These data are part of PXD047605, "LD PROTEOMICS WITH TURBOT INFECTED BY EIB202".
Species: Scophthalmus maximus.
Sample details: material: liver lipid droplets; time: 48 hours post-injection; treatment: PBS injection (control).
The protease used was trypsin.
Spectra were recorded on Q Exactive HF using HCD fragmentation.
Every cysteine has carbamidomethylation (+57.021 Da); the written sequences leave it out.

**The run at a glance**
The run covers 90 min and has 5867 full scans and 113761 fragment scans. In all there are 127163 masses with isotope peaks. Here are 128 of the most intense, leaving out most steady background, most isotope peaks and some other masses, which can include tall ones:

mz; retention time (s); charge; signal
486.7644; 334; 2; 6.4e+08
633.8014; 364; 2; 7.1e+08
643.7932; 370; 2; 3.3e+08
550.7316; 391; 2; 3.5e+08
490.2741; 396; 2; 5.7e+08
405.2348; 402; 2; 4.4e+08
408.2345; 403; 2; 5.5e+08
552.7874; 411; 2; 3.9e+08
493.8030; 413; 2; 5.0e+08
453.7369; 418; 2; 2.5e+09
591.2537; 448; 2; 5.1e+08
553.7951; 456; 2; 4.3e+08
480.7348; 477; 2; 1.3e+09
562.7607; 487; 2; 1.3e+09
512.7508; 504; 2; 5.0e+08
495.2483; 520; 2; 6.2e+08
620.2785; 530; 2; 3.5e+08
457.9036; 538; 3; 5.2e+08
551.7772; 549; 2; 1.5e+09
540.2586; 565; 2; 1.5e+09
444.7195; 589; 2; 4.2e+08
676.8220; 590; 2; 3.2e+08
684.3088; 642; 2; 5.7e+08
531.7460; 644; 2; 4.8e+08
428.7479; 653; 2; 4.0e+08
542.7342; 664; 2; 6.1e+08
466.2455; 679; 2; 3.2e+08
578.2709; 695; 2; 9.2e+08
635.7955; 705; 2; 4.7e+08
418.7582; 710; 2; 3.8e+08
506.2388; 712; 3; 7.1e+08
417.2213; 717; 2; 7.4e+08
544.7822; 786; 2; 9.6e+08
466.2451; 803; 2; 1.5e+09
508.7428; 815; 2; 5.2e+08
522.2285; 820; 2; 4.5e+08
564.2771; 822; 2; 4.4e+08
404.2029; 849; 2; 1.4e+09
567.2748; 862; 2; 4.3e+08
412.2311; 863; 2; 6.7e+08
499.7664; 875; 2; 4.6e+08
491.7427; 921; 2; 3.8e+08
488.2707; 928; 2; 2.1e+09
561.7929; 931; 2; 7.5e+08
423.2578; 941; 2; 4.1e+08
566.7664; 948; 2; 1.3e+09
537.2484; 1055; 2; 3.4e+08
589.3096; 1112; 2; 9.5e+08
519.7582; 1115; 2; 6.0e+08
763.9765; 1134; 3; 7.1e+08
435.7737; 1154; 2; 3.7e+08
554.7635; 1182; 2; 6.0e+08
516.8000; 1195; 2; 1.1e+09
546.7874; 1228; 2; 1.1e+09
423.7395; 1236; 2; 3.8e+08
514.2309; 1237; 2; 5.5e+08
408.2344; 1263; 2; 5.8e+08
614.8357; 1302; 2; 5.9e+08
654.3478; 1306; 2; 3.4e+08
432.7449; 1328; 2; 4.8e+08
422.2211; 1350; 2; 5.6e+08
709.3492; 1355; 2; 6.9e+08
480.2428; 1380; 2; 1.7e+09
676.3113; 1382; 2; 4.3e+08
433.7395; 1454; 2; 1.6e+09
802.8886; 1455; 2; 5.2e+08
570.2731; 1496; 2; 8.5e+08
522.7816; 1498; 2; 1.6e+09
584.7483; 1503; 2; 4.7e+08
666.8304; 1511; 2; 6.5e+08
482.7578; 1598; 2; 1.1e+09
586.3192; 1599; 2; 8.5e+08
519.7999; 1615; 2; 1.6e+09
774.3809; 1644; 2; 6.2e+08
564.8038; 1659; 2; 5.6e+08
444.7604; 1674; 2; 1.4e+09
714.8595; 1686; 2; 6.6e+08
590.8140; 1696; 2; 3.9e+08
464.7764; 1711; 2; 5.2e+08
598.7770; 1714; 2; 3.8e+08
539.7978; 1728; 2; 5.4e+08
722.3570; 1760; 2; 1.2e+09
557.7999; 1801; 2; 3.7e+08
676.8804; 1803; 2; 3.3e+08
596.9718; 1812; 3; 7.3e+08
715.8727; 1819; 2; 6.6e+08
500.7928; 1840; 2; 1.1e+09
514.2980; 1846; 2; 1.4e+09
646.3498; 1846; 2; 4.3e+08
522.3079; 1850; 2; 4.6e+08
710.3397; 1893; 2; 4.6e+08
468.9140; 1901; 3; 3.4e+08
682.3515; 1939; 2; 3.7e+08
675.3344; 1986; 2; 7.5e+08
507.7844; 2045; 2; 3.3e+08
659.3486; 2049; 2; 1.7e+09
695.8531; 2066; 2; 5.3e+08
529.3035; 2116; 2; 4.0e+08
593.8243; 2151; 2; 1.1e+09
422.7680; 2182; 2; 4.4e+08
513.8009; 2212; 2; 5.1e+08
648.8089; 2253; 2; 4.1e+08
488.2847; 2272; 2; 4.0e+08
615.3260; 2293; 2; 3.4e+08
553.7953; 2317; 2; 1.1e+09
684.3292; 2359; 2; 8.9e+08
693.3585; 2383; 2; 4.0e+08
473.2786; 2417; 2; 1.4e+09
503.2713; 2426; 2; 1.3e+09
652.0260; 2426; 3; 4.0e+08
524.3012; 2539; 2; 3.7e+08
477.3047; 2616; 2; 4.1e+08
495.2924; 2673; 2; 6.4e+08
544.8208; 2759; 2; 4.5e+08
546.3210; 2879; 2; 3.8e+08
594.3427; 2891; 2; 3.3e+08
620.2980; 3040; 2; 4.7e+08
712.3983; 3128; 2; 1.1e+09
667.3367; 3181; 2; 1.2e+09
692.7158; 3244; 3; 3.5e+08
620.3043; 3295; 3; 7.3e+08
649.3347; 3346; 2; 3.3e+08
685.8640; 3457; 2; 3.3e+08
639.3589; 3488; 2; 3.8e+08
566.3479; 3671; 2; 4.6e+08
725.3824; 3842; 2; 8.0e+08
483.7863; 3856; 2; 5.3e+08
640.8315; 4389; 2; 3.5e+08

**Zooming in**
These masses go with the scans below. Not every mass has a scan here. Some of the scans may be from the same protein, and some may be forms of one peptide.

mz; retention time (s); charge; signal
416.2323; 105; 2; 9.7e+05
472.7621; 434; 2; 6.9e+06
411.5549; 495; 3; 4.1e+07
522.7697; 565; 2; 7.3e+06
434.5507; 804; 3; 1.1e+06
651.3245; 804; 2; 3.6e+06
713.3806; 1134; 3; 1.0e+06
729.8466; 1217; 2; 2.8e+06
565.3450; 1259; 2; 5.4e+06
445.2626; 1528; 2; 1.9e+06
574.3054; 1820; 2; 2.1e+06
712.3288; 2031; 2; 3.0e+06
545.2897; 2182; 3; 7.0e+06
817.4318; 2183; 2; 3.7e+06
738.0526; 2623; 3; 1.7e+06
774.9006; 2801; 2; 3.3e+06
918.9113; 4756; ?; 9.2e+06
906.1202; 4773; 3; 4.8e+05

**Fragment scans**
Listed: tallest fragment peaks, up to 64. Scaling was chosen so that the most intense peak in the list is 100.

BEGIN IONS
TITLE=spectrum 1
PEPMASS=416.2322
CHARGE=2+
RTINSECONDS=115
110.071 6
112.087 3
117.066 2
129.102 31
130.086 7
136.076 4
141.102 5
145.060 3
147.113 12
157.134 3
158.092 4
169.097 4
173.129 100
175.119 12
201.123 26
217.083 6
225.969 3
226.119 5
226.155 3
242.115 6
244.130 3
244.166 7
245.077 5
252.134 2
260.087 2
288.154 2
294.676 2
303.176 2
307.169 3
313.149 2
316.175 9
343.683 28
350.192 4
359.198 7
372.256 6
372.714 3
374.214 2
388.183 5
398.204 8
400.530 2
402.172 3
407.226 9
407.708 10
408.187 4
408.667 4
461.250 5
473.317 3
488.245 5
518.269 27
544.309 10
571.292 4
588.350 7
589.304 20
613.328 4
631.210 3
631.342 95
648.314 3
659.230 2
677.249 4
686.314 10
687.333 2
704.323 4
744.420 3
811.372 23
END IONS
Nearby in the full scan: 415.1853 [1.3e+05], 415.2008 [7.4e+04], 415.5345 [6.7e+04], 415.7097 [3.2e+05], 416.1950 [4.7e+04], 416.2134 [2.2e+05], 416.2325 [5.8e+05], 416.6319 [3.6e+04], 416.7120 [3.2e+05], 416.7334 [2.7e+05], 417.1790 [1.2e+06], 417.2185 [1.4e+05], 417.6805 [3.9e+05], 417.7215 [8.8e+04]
Interpreted peaks: a2+ 173.129, y6+ 631.342, y1-H2O+ 129.102, b2+ 201.123, y1+ 147.113, y5+ 544.309, p-H2O++ 407.226, y6++ 316.175, internal GDKP 398.204, y1-NH3+ 130.086, y2+ 244.166, y3+ 372.256, internal SGDK 388.183, y6-H2O+ 613.328, y7++ 372.714, y6-H2O++ 307.169, y2-H2O+ 226.155, internal DK 244.130, internal SG 145.060, y7+ 744.420, internal SG-CO 117.066, b3+ 288.154, internal SGD 260.087
Putative IDs:
  SLSGDKPK (0.99)
From: Major vault protein (F2P81_015476, A0A6A4SDG7)

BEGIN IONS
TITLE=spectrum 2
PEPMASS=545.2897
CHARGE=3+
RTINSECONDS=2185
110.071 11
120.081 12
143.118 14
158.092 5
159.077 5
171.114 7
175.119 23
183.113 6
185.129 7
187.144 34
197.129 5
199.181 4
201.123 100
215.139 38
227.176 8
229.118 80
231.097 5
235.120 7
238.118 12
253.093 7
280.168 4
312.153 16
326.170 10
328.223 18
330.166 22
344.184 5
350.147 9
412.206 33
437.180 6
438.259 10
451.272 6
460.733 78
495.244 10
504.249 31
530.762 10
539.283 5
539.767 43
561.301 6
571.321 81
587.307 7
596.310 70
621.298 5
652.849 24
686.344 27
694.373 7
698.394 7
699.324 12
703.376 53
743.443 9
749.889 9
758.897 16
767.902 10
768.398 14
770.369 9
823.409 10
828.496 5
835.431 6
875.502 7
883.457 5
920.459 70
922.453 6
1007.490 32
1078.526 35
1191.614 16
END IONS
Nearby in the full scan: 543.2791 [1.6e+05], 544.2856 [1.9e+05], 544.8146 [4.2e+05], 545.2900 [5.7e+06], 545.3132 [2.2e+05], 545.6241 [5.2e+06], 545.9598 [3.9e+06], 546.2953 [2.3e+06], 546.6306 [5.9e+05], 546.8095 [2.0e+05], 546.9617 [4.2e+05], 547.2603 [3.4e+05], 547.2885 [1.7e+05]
Interpreted peaks: a2+ 201.123, y5+ 571.321, b2+ 229.118, y8++ 460.733, y8+ 920.459, y11++ 596.310, y13++ 703.376, y10++ 539.767, internal TL 215.139, y10+ 1078.526, internal TL-CO 187.144, y7++ 412.206, y9+ 1007.490, y9++ 504.249, y6+ 686.344, y12++ 652.849, y1+ 175.119, b3+ 330.166, internal TLL 328.223, y11+ 1191.614, y14-H2O++ 758.897, b3-H2O+ 312.153, y14++ 13C 768.398, immonium H 110.071, y14++ 767.902, y7+ 823.409, y9-H2O++ 495.244, internal DPL 326.170, y10-H2O++ 530.762, internal PHD 350.147, internal LL 227.176, internal LA 185.129, internal PH 235.120, internal HD 253.093, y13-H2O++ 694.373, y11-H2O++ 587.307, internal SPHD 437.180, internal AS 159.077, p-H2O+++ 539.283, internal ETL 344.184, internal TL-H2O 197.129, y1-NH3+ 158.092, internal ET 231.097, internal LL-CO 199.181
Putative IDs:
  VETLLASPHDPLADR (0.99)
From: Major vault protein (F2P81_015476, A0A6A4SDG7)

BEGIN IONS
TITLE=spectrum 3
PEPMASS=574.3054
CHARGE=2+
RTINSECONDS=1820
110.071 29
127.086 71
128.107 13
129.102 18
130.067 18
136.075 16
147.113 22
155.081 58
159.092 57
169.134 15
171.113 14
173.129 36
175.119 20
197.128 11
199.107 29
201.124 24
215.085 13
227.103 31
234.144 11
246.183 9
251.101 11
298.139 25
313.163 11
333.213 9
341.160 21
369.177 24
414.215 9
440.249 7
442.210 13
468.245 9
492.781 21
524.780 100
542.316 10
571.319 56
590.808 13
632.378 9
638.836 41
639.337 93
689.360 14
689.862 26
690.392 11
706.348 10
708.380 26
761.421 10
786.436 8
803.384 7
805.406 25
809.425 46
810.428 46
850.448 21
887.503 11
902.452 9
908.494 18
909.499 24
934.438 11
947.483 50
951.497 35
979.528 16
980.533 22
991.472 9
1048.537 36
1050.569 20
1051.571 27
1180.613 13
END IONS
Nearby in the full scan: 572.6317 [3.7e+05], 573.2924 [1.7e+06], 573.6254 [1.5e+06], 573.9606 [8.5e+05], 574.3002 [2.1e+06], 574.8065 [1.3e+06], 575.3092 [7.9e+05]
Interpreted peaks: immonium W 159.092, y8+ 947.483, y9+ 1048.537, a2+ 173.129, b2+ 201.124, b4-H2O+ 369.177, y1+ 147.113, y1-H2O+ 129.102, y2+ 234.144, y6+ 761.421, y3+ 333.213, y5+ 632.378
Putative IDs:
  VTGEEWLVSK (0.99)
From: Major vault protein (F2P81_015476, A0A6A4SDG7)

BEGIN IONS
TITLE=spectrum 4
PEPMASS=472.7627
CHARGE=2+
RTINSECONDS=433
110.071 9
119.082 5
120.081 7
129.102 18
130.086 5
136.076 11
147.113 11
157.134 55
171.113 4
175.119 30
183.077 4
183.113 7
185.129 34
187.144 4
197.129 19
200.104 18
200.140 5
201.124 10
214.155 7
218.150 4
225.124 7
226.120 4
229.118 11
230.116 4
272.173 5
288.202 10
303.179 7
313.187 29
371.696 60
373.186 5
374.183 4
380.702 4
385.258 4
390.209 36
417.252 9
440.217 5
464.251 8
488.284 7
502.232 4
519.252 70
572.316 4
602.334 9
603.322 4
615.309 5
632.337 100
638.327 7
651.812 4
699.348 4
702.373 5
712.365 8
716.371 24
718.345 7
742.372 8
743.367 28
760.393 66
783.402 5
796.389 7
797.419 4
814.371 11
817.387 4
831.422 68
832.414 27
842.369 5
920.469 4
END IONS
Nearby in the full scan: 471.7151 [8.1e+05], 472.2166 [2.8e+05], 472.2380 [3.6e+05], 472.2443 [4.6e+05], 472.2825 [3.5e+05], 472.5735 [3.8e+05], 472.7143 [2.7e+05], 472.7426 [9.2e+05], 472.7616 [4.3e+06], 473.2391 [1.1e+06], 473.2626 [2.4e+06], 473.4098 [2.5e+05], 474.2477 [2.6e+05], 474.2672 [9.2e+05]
Interpreted peaks: y5+ 632.337, y4+ 519.252, y6+ 760.393, y6-H2O++ 371.696, a2+ 157.134, y3+ 390.209, b2+ 185.129, y1+ 175.119, b3+ 313.187, y6-NH3+ 743.367, internal AQ 200.104, p-NH3++ 464.251, y2+ 303.179, y3-NH3+ 373.186, y5-NH3+ 615.309, y6++ 380.702
Putative IDs:
  LAQIESQR (0.98)
From: Major vault protein (F2P81_015476, A0A6A4SDG7)

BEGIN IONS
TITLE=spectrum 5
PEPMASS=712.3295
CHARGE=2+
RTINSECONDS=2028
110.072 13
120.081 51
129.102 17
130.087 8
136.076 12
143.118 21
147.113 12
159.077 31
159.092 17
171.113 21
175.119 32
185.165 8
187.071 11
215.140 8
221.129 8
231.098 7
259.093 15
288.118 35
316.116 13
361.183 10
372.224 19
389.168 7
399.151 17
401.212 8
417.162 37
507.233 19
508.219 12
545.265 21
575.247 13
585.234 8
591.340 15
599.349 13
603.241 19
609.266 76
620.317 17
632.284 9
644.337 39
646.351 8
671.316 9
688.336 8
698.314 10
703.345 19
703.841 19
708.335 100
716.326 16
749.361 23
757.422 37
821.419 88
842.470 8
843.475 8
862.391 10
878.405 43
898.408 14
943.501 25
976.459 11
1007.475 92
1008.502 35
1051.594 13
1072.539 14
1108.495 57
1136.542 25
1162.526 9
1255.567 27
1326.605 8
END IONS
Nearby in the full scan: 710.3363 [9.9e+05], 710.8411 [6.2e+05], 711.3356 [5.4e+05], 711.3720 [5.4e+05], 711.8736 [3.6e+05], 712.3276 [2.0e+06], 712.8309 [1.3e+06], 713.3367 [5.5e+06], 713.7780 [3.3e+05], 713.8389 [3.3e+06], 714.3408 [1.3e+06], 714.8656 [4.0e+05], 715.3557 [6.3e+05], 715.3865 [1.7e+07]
Interpreted peaks: y6+ 708.335, y7+ 821.419, y5+ 609.266, y6-CH4SO+ 644.337, b4+ 417.162, y7-CH4SO+ 757.422, b3+ 288.118, y1+ 175.119, b2+ 159.077, y8-CH4SO+ 943.501, y9+ 1136.542, y5-CH4SO+ 545.265, b5+ 603.241, immonium W 159.092, b4-H2O+ 399.151, b6+ 716.326, y9-CH4SO+ 1072.539, a5+ 575.247, internal GEE 316.116, y4+ 508.219, y3+ 361.183, b6-H2O+ 698.314, b5-H2O+ 585.234, a4+ 389.168
Putative IDs:
  TGEEWLVTM[Oxidation]ADR (0.99)
From: Major vault protein (F2P81_015476, A0A6A4SDG7)

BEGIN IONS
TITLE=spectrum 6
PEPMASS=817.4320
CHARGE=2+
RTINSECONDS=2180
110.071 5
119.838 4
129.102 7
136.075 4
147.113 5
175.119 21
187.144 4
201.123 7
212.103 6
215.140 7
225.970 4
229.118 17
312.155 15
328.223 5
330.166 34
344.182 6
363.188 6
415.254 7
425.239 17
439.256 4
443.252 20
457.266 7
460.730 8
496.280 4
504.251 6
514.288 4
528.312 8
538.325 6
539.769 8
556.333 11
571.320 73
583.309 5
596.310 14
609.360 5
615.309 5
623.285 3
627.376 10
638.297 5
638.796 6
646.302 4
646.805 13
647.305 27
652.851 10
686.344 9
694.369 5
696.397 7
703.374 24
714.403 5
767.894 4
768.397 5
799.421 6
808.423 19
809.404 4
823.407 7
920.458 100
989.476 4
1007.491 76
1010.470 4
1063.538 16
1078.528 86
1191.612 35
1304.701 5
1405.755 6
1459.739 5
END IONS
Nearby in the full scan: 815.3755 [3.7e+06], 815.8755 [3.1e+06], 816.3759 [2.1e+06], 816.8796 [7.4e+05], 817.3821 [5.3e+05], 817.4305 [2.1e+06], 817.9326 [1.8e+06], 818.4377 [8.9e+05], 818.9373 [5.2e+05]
Same neutral mass as scan 2, in a different charge state and at about the same time. Recurring here: scan 2's y9++, y10+, y10++, y11+, y11++, y12++, y13++ and y14++.
Interpreted peaks: y8+ 920.458, y10+ 1078.528, y9+ 1007.491, y5+ 571.320, y11+ 1191.612, b3+ 330.166, y13++ 703.374, y1+ 175.119, b4+ 443.252, p-H2O++ 808.423, b2+ 229.118, b4-H2O+ 425.239, b10+ 1063.538, b3-H2O+ 312.155, y11++ 596.310, b5+ 556.333, b6+ 627.376, y12++ 652.851, y6+ 686.344, y8++ 460.730, y10++ 539.769, b7-H2O+ 696.397, a2+ 201.123, y7+ 823.407, a4+ 415.254, internal ETLL 457.266, internal TL 215.140, y13+ 1405.755, b5-H2O+ 538.325, y9++ 504.251, internal ETL 344.182, internal TLL 328.223, b14+ 1459.739, y14++ 13C 768.397, y13-H2O++ 694.369, b6-H2O+ 609.360, y12+ 1304.701, immonium H 110.071, b7+ 714.403, y14++ 767.894, y9-H2O+ 989.476, internal TL-CO 187.144
Putative IDs:
  VETLLASPHDPLADR (0.99)
From: Major vault protein (F2P81_015476, A0A6A4SDG7)

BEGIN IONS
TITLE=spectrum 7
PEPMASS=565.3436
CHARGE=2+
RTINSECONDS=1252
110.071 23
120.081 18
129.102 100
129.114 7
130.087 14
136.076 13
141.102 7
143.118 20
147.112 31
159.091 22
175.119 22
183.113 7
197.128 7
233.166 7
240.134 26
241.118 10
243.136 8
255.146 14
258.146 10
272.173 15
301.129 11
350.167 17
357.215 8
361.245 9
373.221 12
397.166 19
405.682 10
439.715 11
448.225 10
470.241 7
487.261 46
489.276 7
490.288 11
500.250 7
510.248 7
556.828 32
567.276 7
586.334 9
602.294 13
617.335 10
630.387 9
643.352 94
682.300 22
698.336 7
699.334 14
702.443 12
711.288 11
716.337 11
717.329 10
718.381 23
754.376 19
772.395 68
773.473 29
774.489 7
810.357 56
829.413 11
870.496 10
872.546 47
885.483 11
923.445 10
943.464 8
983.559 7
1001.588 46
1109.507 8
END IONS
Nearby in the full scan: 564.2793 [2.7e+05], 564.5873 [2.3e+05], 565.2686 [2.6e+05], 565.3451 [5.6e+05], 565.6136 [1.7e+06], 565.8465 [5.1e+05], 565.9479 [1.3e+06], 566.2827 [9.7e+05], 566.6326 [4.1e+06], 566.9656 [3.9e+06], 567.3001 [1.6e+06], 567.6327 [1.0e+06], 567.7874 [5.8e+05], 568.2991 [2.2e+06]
Interpreted peaks: y1-H2O+ 129.102, y8+ 872.546, y9+ 1001.588, p-NH3++ 556.828, y1+ 147.112, y7+ 773.473, b2-H2O+ 240.134, y1-NH3+ 130.087, y6+ 702.443, y4+ 490.288, b2-NH3+ 241.118, b8+ 870.496, b2+ 258.146, y3+ 361.245, b3+ 357.215
Putative IDs:
  KEVAVLETIK (0.99)
From: Major vault protein (F2P81_015476, A0A6A4SDG7)
Another precursor seems to contribute: VCHLGDQLEGVNTPR [z=3] - y1+ 175.119, y2+ 272.173, y3+ 373.221, b3+ 397.166, y4+ 487.261, b4+ 510.248, y5+ 586.334, y6+ 643.352, b6+ 682.300, y7+ 772.395, b7+ 810.357, y8+ 885.483, b8+ 923.445, b10+ 1109.507

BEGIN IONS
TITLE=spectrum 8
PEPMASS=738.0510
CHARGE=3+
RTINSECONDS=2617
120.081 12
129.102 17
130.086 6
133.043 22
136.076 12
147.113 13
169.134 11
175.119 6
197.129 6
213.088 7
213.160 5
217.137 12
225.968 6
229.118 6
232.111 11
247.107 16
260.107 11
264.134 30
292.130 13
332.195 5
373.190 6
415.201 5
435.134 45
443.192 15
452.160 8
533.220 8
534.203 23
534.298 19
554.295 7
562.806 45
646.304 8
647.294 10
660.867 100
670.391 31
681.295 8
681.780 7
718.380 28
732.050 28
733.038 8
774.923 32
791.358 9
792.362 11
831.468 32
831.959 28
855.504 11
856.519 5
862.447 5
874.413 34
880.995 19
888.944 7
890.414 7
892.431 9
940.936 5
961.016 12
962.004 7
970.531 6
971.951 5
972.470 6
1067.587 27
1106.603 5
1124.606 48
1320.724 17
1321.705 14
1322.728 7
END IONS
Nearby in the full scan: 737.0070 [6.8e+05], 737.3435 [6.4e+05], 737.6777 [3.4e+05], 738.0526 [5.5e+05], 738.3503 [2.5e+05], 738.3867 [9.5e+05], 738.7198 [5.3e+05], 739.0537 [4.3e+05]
Interpreted peaks: y13++ 660.867, y11+ 1124.606, b3-NH3+ 435.134, y11++ 562.806, b7-H2O+ 874.413, y15++ 774.923, y16++ 831.468, y6+ 670.391, a2+ 264.134, p-H2O+++ 732.050, y14++ 718.380, y10+ 1067.587, b4-NH3+ 534.203, immonium C(cam) 133.043, y17++ 880.995, y10++ 534.298, y13+ 1320.724, y1-H2O+ 129.102, y1+ 147.113, b2+ 292.130, immonium Y 136.076, y18++ 961.016, internal CV 260.107, y8+ 855.504, internal CV-CO 232.111, internal PV-CO 169.134, b5-NH3+ 647.294, b7+ 892.431, b3+ 452.160, b4-H2O+ 533.220, b5-H2O+ 646.304, y11-NH3++ 554.295, internal DP 213.088, y1-NH3+ 130.086, y9+ 970.531, internal PV 197.129, internal CVI 373.190, internal LD 229.118, y3+ 332.195, internal VI 213.160, y11-H2O+ 1106.603
Putative IDs:
  QYCVILDPVGPDGKPQLGQK (0.99)
From: Major vault protein (F2P81_015476, A0A6A4SDG7)

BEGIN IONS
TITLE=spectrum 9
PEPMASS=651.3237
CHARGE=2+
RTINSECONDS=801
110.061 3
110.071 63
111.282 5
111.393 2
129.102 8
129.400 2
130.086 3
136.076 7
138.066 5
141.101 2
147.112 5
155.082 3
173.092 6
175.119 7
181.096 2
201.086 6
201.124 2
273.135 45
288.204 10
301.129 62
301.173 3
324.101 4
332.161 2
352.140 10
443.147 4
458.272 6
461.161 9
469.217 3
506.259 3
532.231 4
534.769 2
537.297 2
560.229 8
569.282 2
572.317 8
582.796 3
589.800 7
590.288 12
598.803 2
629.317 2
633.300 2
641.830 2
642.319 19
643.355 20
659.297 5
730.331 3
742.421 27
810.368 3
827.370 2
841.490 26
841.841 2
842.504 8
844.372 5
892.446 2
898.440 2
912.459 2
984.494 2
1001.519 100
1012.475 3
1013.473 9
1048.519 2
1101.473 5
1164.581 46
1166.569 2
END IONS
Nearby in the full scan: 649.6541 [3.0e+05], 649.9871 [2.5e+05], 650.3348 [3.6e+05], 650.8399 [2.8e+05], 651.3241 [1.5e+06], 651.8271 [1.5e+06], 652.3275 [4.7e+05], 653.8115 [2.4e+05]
Interpreted peaks: y9+ 1001.519, immonium H 110.071, b2+ 301.129, y10+ 1164.581, a2+ 273.135, y7+ 742.421, y8+ 841.490, y6+ 643.355, p-H2O++ 642.319, b3+ 461.161, b4+ 560.229, y5+ 572.317, immonium Y 136.076, y1+ 175.119, y4+ 458.272, b5+ 659.297, b7+ 844.372, internal YC 324.101, b3-H2O+ 443.147, a4+ 532.231, y10++ 582.796, b6+ 730.331, y9-NH3+ 984.494
Putative IDs:
  HYCVVANPVSR (0.99)
From: Major vault protein (F2P81_015476, A0A6A4SDG7)

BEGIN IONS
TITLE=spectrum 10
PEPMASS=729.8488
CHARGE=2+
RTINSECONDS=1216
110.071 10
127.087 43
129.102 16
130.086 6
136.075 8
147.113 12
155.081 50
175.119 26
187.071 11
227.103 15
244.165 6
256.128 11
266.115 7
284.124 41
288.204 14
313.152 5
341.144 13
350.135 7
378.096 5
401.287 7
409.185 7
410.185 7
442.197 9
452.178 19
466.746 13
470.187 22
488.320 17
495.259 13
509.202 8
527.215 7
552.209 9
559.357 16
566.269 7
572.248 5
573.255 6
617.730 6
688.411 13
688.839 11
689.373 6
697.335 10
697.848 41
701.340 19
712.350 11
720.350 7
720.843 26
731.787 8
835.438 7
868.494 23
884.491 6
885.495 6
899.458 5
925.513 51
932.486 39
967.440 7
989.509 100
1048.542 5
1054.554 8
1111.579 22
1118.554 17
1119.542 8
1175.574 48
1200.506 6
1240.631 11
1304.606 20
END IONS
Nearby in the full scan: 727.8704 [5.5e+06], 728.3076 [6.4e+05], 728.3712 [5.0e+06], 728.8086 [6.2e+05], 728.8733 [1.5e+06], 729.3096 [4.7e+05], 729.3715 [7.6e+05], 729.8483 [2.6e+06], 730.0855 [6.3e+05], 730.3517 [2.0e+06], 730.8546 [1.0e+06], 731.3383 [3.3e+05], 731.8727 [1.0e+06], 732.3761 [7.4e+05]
Interpreted peaks: y9+ 989.509, y9-CH4SO+ 925.513, b2+ 155.081, y11+ 1175.574, a2+ 127.087, b3+ 284.124, p-CH4SO++ 697.848, y8+ 932.486, p-H2O++ 720.843, y1+ 175.119, y8-CH4SO+ 868.494, b5+ 470.187, y11-CH4SO+ 1111.579, y12+ 1304.606, b5-H2O+ 452.178, y13++ 701.340, y10+ 1118.554, y4+ 488.320, y5+ 559.357, internal PE 227.103, y2+ 288.204, y9++ 495.259, b4+ 341.144, y8++ 466.746, a3+ 256.128, internal EG 187.071, a5+ 442.197, b6-H2O+ 509.202, y10-CH4SO+ 1054.554, b6+ 527.215, y7+ 835.438, b3-H2O+ 266.115, y3+ 401.287, a4+ 313.152
Putative IDs:
  GPEGEGPM[Oxidation]EASIIR (0.99)
From: Major vault protein (F2P81_015476, A0A6A4SDG7)

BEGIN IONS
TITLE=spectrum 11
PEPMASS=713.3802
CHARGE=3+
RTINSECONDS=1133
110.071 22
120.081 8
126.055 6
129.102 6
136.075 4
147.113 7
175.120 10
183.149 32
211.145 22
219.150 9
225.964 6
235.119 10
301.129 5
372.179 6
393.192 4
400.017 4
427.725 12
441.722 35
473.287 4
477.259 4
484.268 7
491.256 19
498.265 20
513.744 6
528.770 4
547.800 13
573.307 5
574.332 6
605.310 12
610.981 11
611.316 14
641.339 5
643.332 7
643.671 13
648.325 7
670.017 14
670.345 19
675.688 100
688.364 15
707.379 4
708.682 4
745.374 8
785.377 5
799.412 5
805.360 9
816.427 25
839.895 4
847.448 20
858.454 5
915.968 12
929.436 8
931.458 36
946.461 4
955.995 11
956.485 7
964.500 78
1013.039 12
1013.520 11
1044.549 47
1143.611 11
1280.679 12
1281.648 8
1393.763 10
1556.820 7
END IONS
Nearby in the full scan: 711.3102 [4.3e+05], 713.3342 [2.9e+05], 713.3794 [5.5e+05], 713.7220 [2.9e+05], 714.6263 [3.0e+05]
Interpreted peaks: y17+++ 675.688, y16++ 964.500, y9+ 1044.549, y8+ 931.458, a2+ 183.149, y7+ 816.427, b2+ 211.145, immonium H 110.071, y14++ 847.448, b8++ 498.265, y6+ 688.364, y15+++ 13C 611.316, y16+++ 13C 643.671, b9++ 547.800, y11+ 1280.679, y17++ 1013.039, y15++ 915.968, y10+ 1143.611, y15+++ 610.981, y16-NH3++ 955.995, y12+ 1393.763, y1+ 175.120, internal PH 235.119, b6+ 745.374, y16+++ 643.332, internal PHHYI 648.325, y13+ 1556.820, internal PHH 372.179, y5+ 574.332, b7+ 858.454, internal HY 301.129, y7-NH3+ 799.412, p-H2O+++ 707.379, immonium Y 136.075, y4+ 473.287
Putative IDs:
  IPPHHYIHVLDQNTNIAR (0.99)
From: Major vault protein (F2P81_015476, A0A6A4SDG7)

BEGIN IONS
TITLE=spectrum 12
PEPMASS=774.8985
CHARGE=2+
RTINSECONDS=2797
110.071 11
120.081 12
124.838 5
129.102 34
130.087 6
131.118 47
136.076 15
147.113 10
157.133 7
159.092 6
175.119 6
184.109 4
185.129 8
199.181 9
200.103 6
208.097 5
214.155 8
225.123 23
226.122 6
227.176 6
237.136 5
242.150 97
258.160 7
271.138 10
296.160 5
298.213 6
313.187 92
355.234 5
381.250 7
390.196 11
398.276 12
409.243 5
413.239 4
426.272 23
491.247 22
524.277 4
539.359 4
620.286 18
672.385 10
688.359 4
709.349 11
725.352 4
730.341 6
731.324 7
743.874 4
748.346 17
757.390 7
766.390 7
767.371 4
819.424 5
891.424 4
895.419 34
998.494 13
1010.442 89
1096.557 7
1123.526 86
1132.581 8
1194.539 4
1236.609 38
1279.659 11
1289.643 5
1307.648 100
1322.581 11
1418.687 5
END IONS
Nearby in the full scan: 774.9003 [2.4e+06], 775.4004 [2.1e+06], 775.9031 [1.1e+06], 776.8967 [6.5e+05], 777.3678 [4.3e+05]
Interpreted peaks: y12+ 1307.648, b2+ 242.150, b3+ 313.187, y9+ 1010.442, y10+ 1123.526, y11+ 1236.609, y1-H2O+ 129.102, y8+ 895.419, b4+ 426.272, b2-NH3+ 225.123, y5+ 491.247, y6+ 620.286, y7+ 748.346, immonium F 120.081, a4+ 398.276, y13-H2O++ 709.349, y4+ 390.196, y1+ 147.113, internal LL-CO 199.181, internal AL 185.129, a2+ 214.155, internal AL-CO 157.133, p-NH3++ 766.390, y7-NH3+ 731.324, internal LL 227.176, y7-H2O+ 730.341, internal ALL 298.213, internal QA 200.103, y1-NH3+ 130.087, b4-NH3+ 409.243, y13-NH3+ 1418.687, b3-NH3+ 296.160, y12-H2O+ 1289.643, internal ALLD 413.239, b5+ 539.359
Putative IDs:
  LQALLDFQETGGEK (0.99)
From: Major vault protein (F2P81_015476, A0A6A4SDG7)

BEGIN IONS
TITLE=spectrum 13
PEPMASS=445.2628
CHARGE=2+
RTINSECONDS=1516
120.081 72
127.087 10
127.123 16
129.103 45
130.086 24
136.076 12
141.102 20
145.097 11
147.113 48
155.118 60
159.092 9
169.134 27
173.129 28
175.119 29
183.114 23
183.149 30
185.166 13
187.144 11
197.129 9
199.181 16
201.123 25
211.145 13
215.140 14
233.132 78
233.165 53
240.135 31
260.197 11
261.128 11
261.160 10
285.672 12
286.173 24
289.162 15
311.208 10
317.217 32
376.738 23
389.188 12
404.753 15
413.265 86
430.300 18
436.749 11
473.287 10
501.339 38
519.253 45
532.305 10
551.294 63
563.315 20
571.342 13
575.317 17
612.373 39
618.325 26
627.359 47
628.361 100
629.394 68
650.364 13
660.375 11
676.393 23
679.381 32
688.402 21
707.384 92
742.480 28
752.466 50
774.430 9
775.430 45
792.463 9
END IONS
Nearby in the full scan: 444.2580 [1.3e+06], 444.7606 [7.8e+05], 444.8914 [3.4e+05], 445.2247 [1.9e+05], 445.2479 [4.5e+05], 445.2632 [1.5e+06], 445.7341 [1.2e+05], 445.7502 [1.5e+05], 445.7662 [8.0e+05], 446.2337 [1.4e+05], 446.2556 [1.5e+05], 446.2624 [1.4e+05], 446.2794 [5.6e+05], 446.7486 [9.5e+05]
Interpreted peaks: p-CH4SO++ 413.265, a2+ 233.132, y6+ 629.394, y1+ 147.113, y1-H2O+ 129.103, y6-NH3+ 612.373, y5+ 501.339, y3+ 317.217, y7+ 742.480, y1-NH3+ 130.086, y4+ 430.300, b3+ 389.188, p-NH3++ 436.749, b2+ 261.128, y2+ 260.197, b2-CH4SO+ 197.129
Putative IDs:
  M[Oxidation]LQALGLK (0.99)
From: Major vault protein (F2P81_015476, A0A6A4SDG7)

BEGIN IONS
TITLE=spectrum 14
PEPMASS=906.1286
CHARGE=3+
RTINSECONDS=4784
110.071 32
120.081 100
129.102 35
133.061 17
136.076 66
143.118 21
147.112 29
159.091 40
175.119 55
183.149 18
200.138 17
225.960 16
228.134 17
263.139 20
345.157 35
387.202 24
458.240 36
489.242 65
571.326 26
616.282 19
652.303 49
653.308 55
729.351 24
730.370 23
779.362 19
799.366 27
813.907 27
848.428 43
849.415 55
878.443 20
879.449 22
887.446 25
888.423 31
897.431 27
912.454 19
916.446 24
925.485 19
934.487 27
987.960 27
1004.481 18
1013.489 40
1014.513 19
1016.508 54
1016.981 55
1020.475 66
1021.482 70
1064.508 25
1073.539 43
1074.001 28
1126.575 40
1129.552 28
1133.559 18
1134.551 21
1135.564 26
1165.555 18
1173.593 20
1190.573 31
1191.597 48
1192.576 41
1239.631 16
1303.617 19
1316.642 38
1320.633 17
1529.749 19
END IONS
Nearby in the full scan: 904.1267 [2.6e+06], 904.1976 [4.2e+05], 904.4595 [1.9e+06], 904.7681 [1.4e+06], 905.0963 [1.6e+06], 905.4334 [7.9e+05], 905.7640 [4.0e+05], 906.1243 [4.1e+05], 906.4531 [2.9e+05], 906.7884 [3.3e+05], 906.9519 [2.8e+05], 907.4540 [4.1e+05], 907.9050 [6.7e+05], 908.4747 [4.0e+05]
Interpreted peaks: immonium F 120.081, y6-H2O+ 13C 653.308, y1+ 175.119, y6-H2O+ 652.303, y10+ 1126.575, y9+ 1013.489, b4+ 458.240, b3+ 345.157, immonium H 110.071, y20++ 1129.552, y7+ 799.366, y17++ 987.960, b5+ 571.326, y19-NH3++ 1064.508, internal ICL 387.202, y8+ 912.454
Putative IDs:
  AICLLLGPDFCTDIITIETADHAR at M+1 (0.90)
From: Major vault protein (F2P81_015476, A0A6A4SDG7)

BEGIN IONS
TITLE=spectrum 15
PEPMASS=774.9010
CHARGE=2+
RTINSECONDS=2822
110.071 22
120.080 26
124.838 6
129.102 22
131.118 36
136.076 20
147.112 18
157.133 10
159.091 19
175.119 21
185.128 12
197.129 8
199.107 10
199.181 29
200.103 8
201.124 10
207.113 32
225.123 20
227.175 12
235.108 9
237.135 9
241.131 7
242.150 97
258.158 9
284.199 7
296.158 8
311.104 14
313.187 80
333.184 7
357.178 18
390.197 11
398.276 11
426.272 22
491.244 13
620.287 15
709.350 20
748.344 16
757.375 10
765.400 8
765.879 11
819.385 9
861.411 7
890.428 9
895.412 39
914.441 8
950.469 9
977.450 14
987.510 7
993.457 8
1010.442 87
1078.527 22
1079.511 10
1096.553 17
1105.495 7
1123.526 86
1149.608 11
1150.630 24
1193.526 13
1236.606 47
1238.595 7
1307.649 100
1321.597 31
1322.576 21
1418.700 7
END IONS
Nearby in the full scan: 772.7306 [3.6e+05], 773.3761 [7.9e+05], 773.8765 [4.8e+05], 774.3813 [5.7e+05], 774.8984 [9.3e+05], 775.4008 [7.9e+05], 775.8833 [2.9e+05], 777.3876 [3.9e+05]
Same precursor as scan 12 and at about the same time. The peaks in common include that scan's y5+, y6+, y7+, y8+, y9+, y10+, y11+ and y12+.
Interpreted peaks: y12+ 1307.649, b2+ 242.150, y9+ 1010.442, y10+ 1123.526, b3+ 313.187, y11+ 1236.606, y8+ 895.412, internal LL-CO 199.181, immonium F 120.080, y1-H2O+ 129.102, b4+ 426.272, b2-NH3+ 225.123, y13-H2O++ 709.350, y1+ 147.112, y7+ 748.344, y6+ 620.287, y5+ 491.244, internal AL 185.128, internal LL 227.175, a4+ 398.276, y4+ 390.197, internal AL-CO 157.133, b3-NH3+ 296.158, internal QA 200.103
Putative IDs:
  LQALLDFQETGGEK (0.99)
From: Major vault protein (F2P81_015476, A0A6A4SDG7)

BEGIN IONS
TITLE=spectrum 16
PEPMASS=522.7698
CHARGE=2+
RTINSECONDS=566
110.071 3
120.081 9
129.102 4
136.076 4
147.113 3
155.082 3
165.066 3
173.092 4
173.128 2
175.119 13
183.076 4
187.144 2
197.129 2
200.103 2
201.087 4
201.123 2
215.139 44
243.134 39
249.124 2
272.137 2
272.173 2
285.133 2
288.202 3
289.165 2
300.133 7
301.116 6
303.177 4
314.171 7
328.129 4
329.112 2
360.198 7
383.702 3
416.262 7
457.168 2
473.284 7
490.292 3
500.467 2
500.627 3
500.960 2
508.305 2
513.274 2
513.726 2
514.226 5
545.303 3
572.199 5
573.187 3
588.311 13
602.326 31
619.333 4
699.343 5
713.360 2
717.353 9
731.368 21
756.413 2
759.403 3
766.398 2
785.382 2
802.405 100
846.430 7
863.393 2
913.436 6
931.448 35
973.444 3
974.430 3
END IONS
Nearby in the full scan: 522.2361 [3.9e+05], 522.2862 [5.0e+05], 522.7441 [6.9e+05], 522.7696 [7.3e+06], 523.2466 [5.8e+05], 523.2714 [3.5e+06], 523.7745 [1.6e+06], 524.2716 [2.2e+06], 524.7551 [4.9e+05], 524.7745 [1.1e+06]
Interpreted peaks: y7+ 802.405, a2+ 215.139, b2+ 243.134, y8+ 931.448, y5+ 602.326, y6+ 731.368, y1+ 175.119, b3+ 314.171, y3+ 416.262, y8-H2O+ 913.436, internal EA 201.087, internal EA-CO 173.092, internal EA-H2O 183.076, y2+ 303.177, y4+ 545.303, y6-H2O+ 713.360, y7-NH3+ 785.382
Putative IDs:
  IEAEGELQR (0.99)
From: Major vault protein (F2P81_015476, A0A6A4SDG7)

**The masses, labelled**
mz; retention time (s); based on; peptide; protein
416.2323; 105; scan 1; SLSGDKPK; Major vault protein (A0A6A4SDG7)
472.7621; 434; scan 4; LAQIESQR; Major vault protein (A0A6A4SDG7)
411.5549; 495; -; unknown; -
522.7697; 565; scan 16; IEAEGELQR; Major vault protein (A0A6A4SDG7)
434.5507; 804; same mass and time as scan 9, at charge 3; HYCVVANPVSR; Major vault protein (A0A6A4SDG7)
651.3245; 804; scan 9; HYCVVANPVSR; Major vault protein (A0A6A4SDG7)
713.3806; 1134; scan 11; IPPHHYIHVLDQNTNIAR; Major vault protein (A0A6A4SDG7)
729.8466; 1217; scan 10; GPEGEGPM[Oxidation]EASIIR; Major vault protein (A0A6A4SDG7)
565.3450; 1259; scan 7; KEVAVLETIK; Major vault protein (A0A6A4SDG7)
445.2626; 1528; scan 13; M[Oxidation]LQALGLK; Major vault protein (A0A6A4SDG7)
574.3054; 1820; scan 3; VTGEEWLVSK; Major vault protein (A0A6A4SDG7)
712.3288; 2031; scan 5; TGEEWLVTM[Oxidation]ADR; Major vault protein (A0A6A4SDG7)
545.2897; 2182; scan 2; VETLLASPHDPLADR; Major vault protein (A0A6A4SDG7)
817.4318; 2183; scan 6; VETLLASPHDPLADR; Major vault protein (A0A6A4SDG7)
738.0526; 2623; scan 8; QYCVILDPVGPDGKPQLGQK; Major vault protein (A0A6A4SDG7)
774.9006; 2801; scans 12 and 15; LQALLDFQETGGEK; Major vault protein (A0A6A4SDG7)
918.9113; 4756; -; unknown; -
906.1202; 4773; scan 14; AICLLLGPDFCTDIITIETADHAR at M+1; Major vault protein (A0A6A4SDG7)

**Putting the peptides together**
- Scans 1, 2, 3, 4, 5, 6, 7, 8, 9, 10, 11, 12, 13, 14, 15 and 16: 14 peptides of Major vault protein (F2P81_015476, A0A6A4SDG7). These scans cover residues 1095-1126, 1156-1166, 1222-1235, 1254-1263, 1290-1299, 1344-1355, 1379-1398, 1536-1550, 1609-1616, 1623-1646, 1853-1861, 1887-1894 and 1984-1991 of its 2132 residues.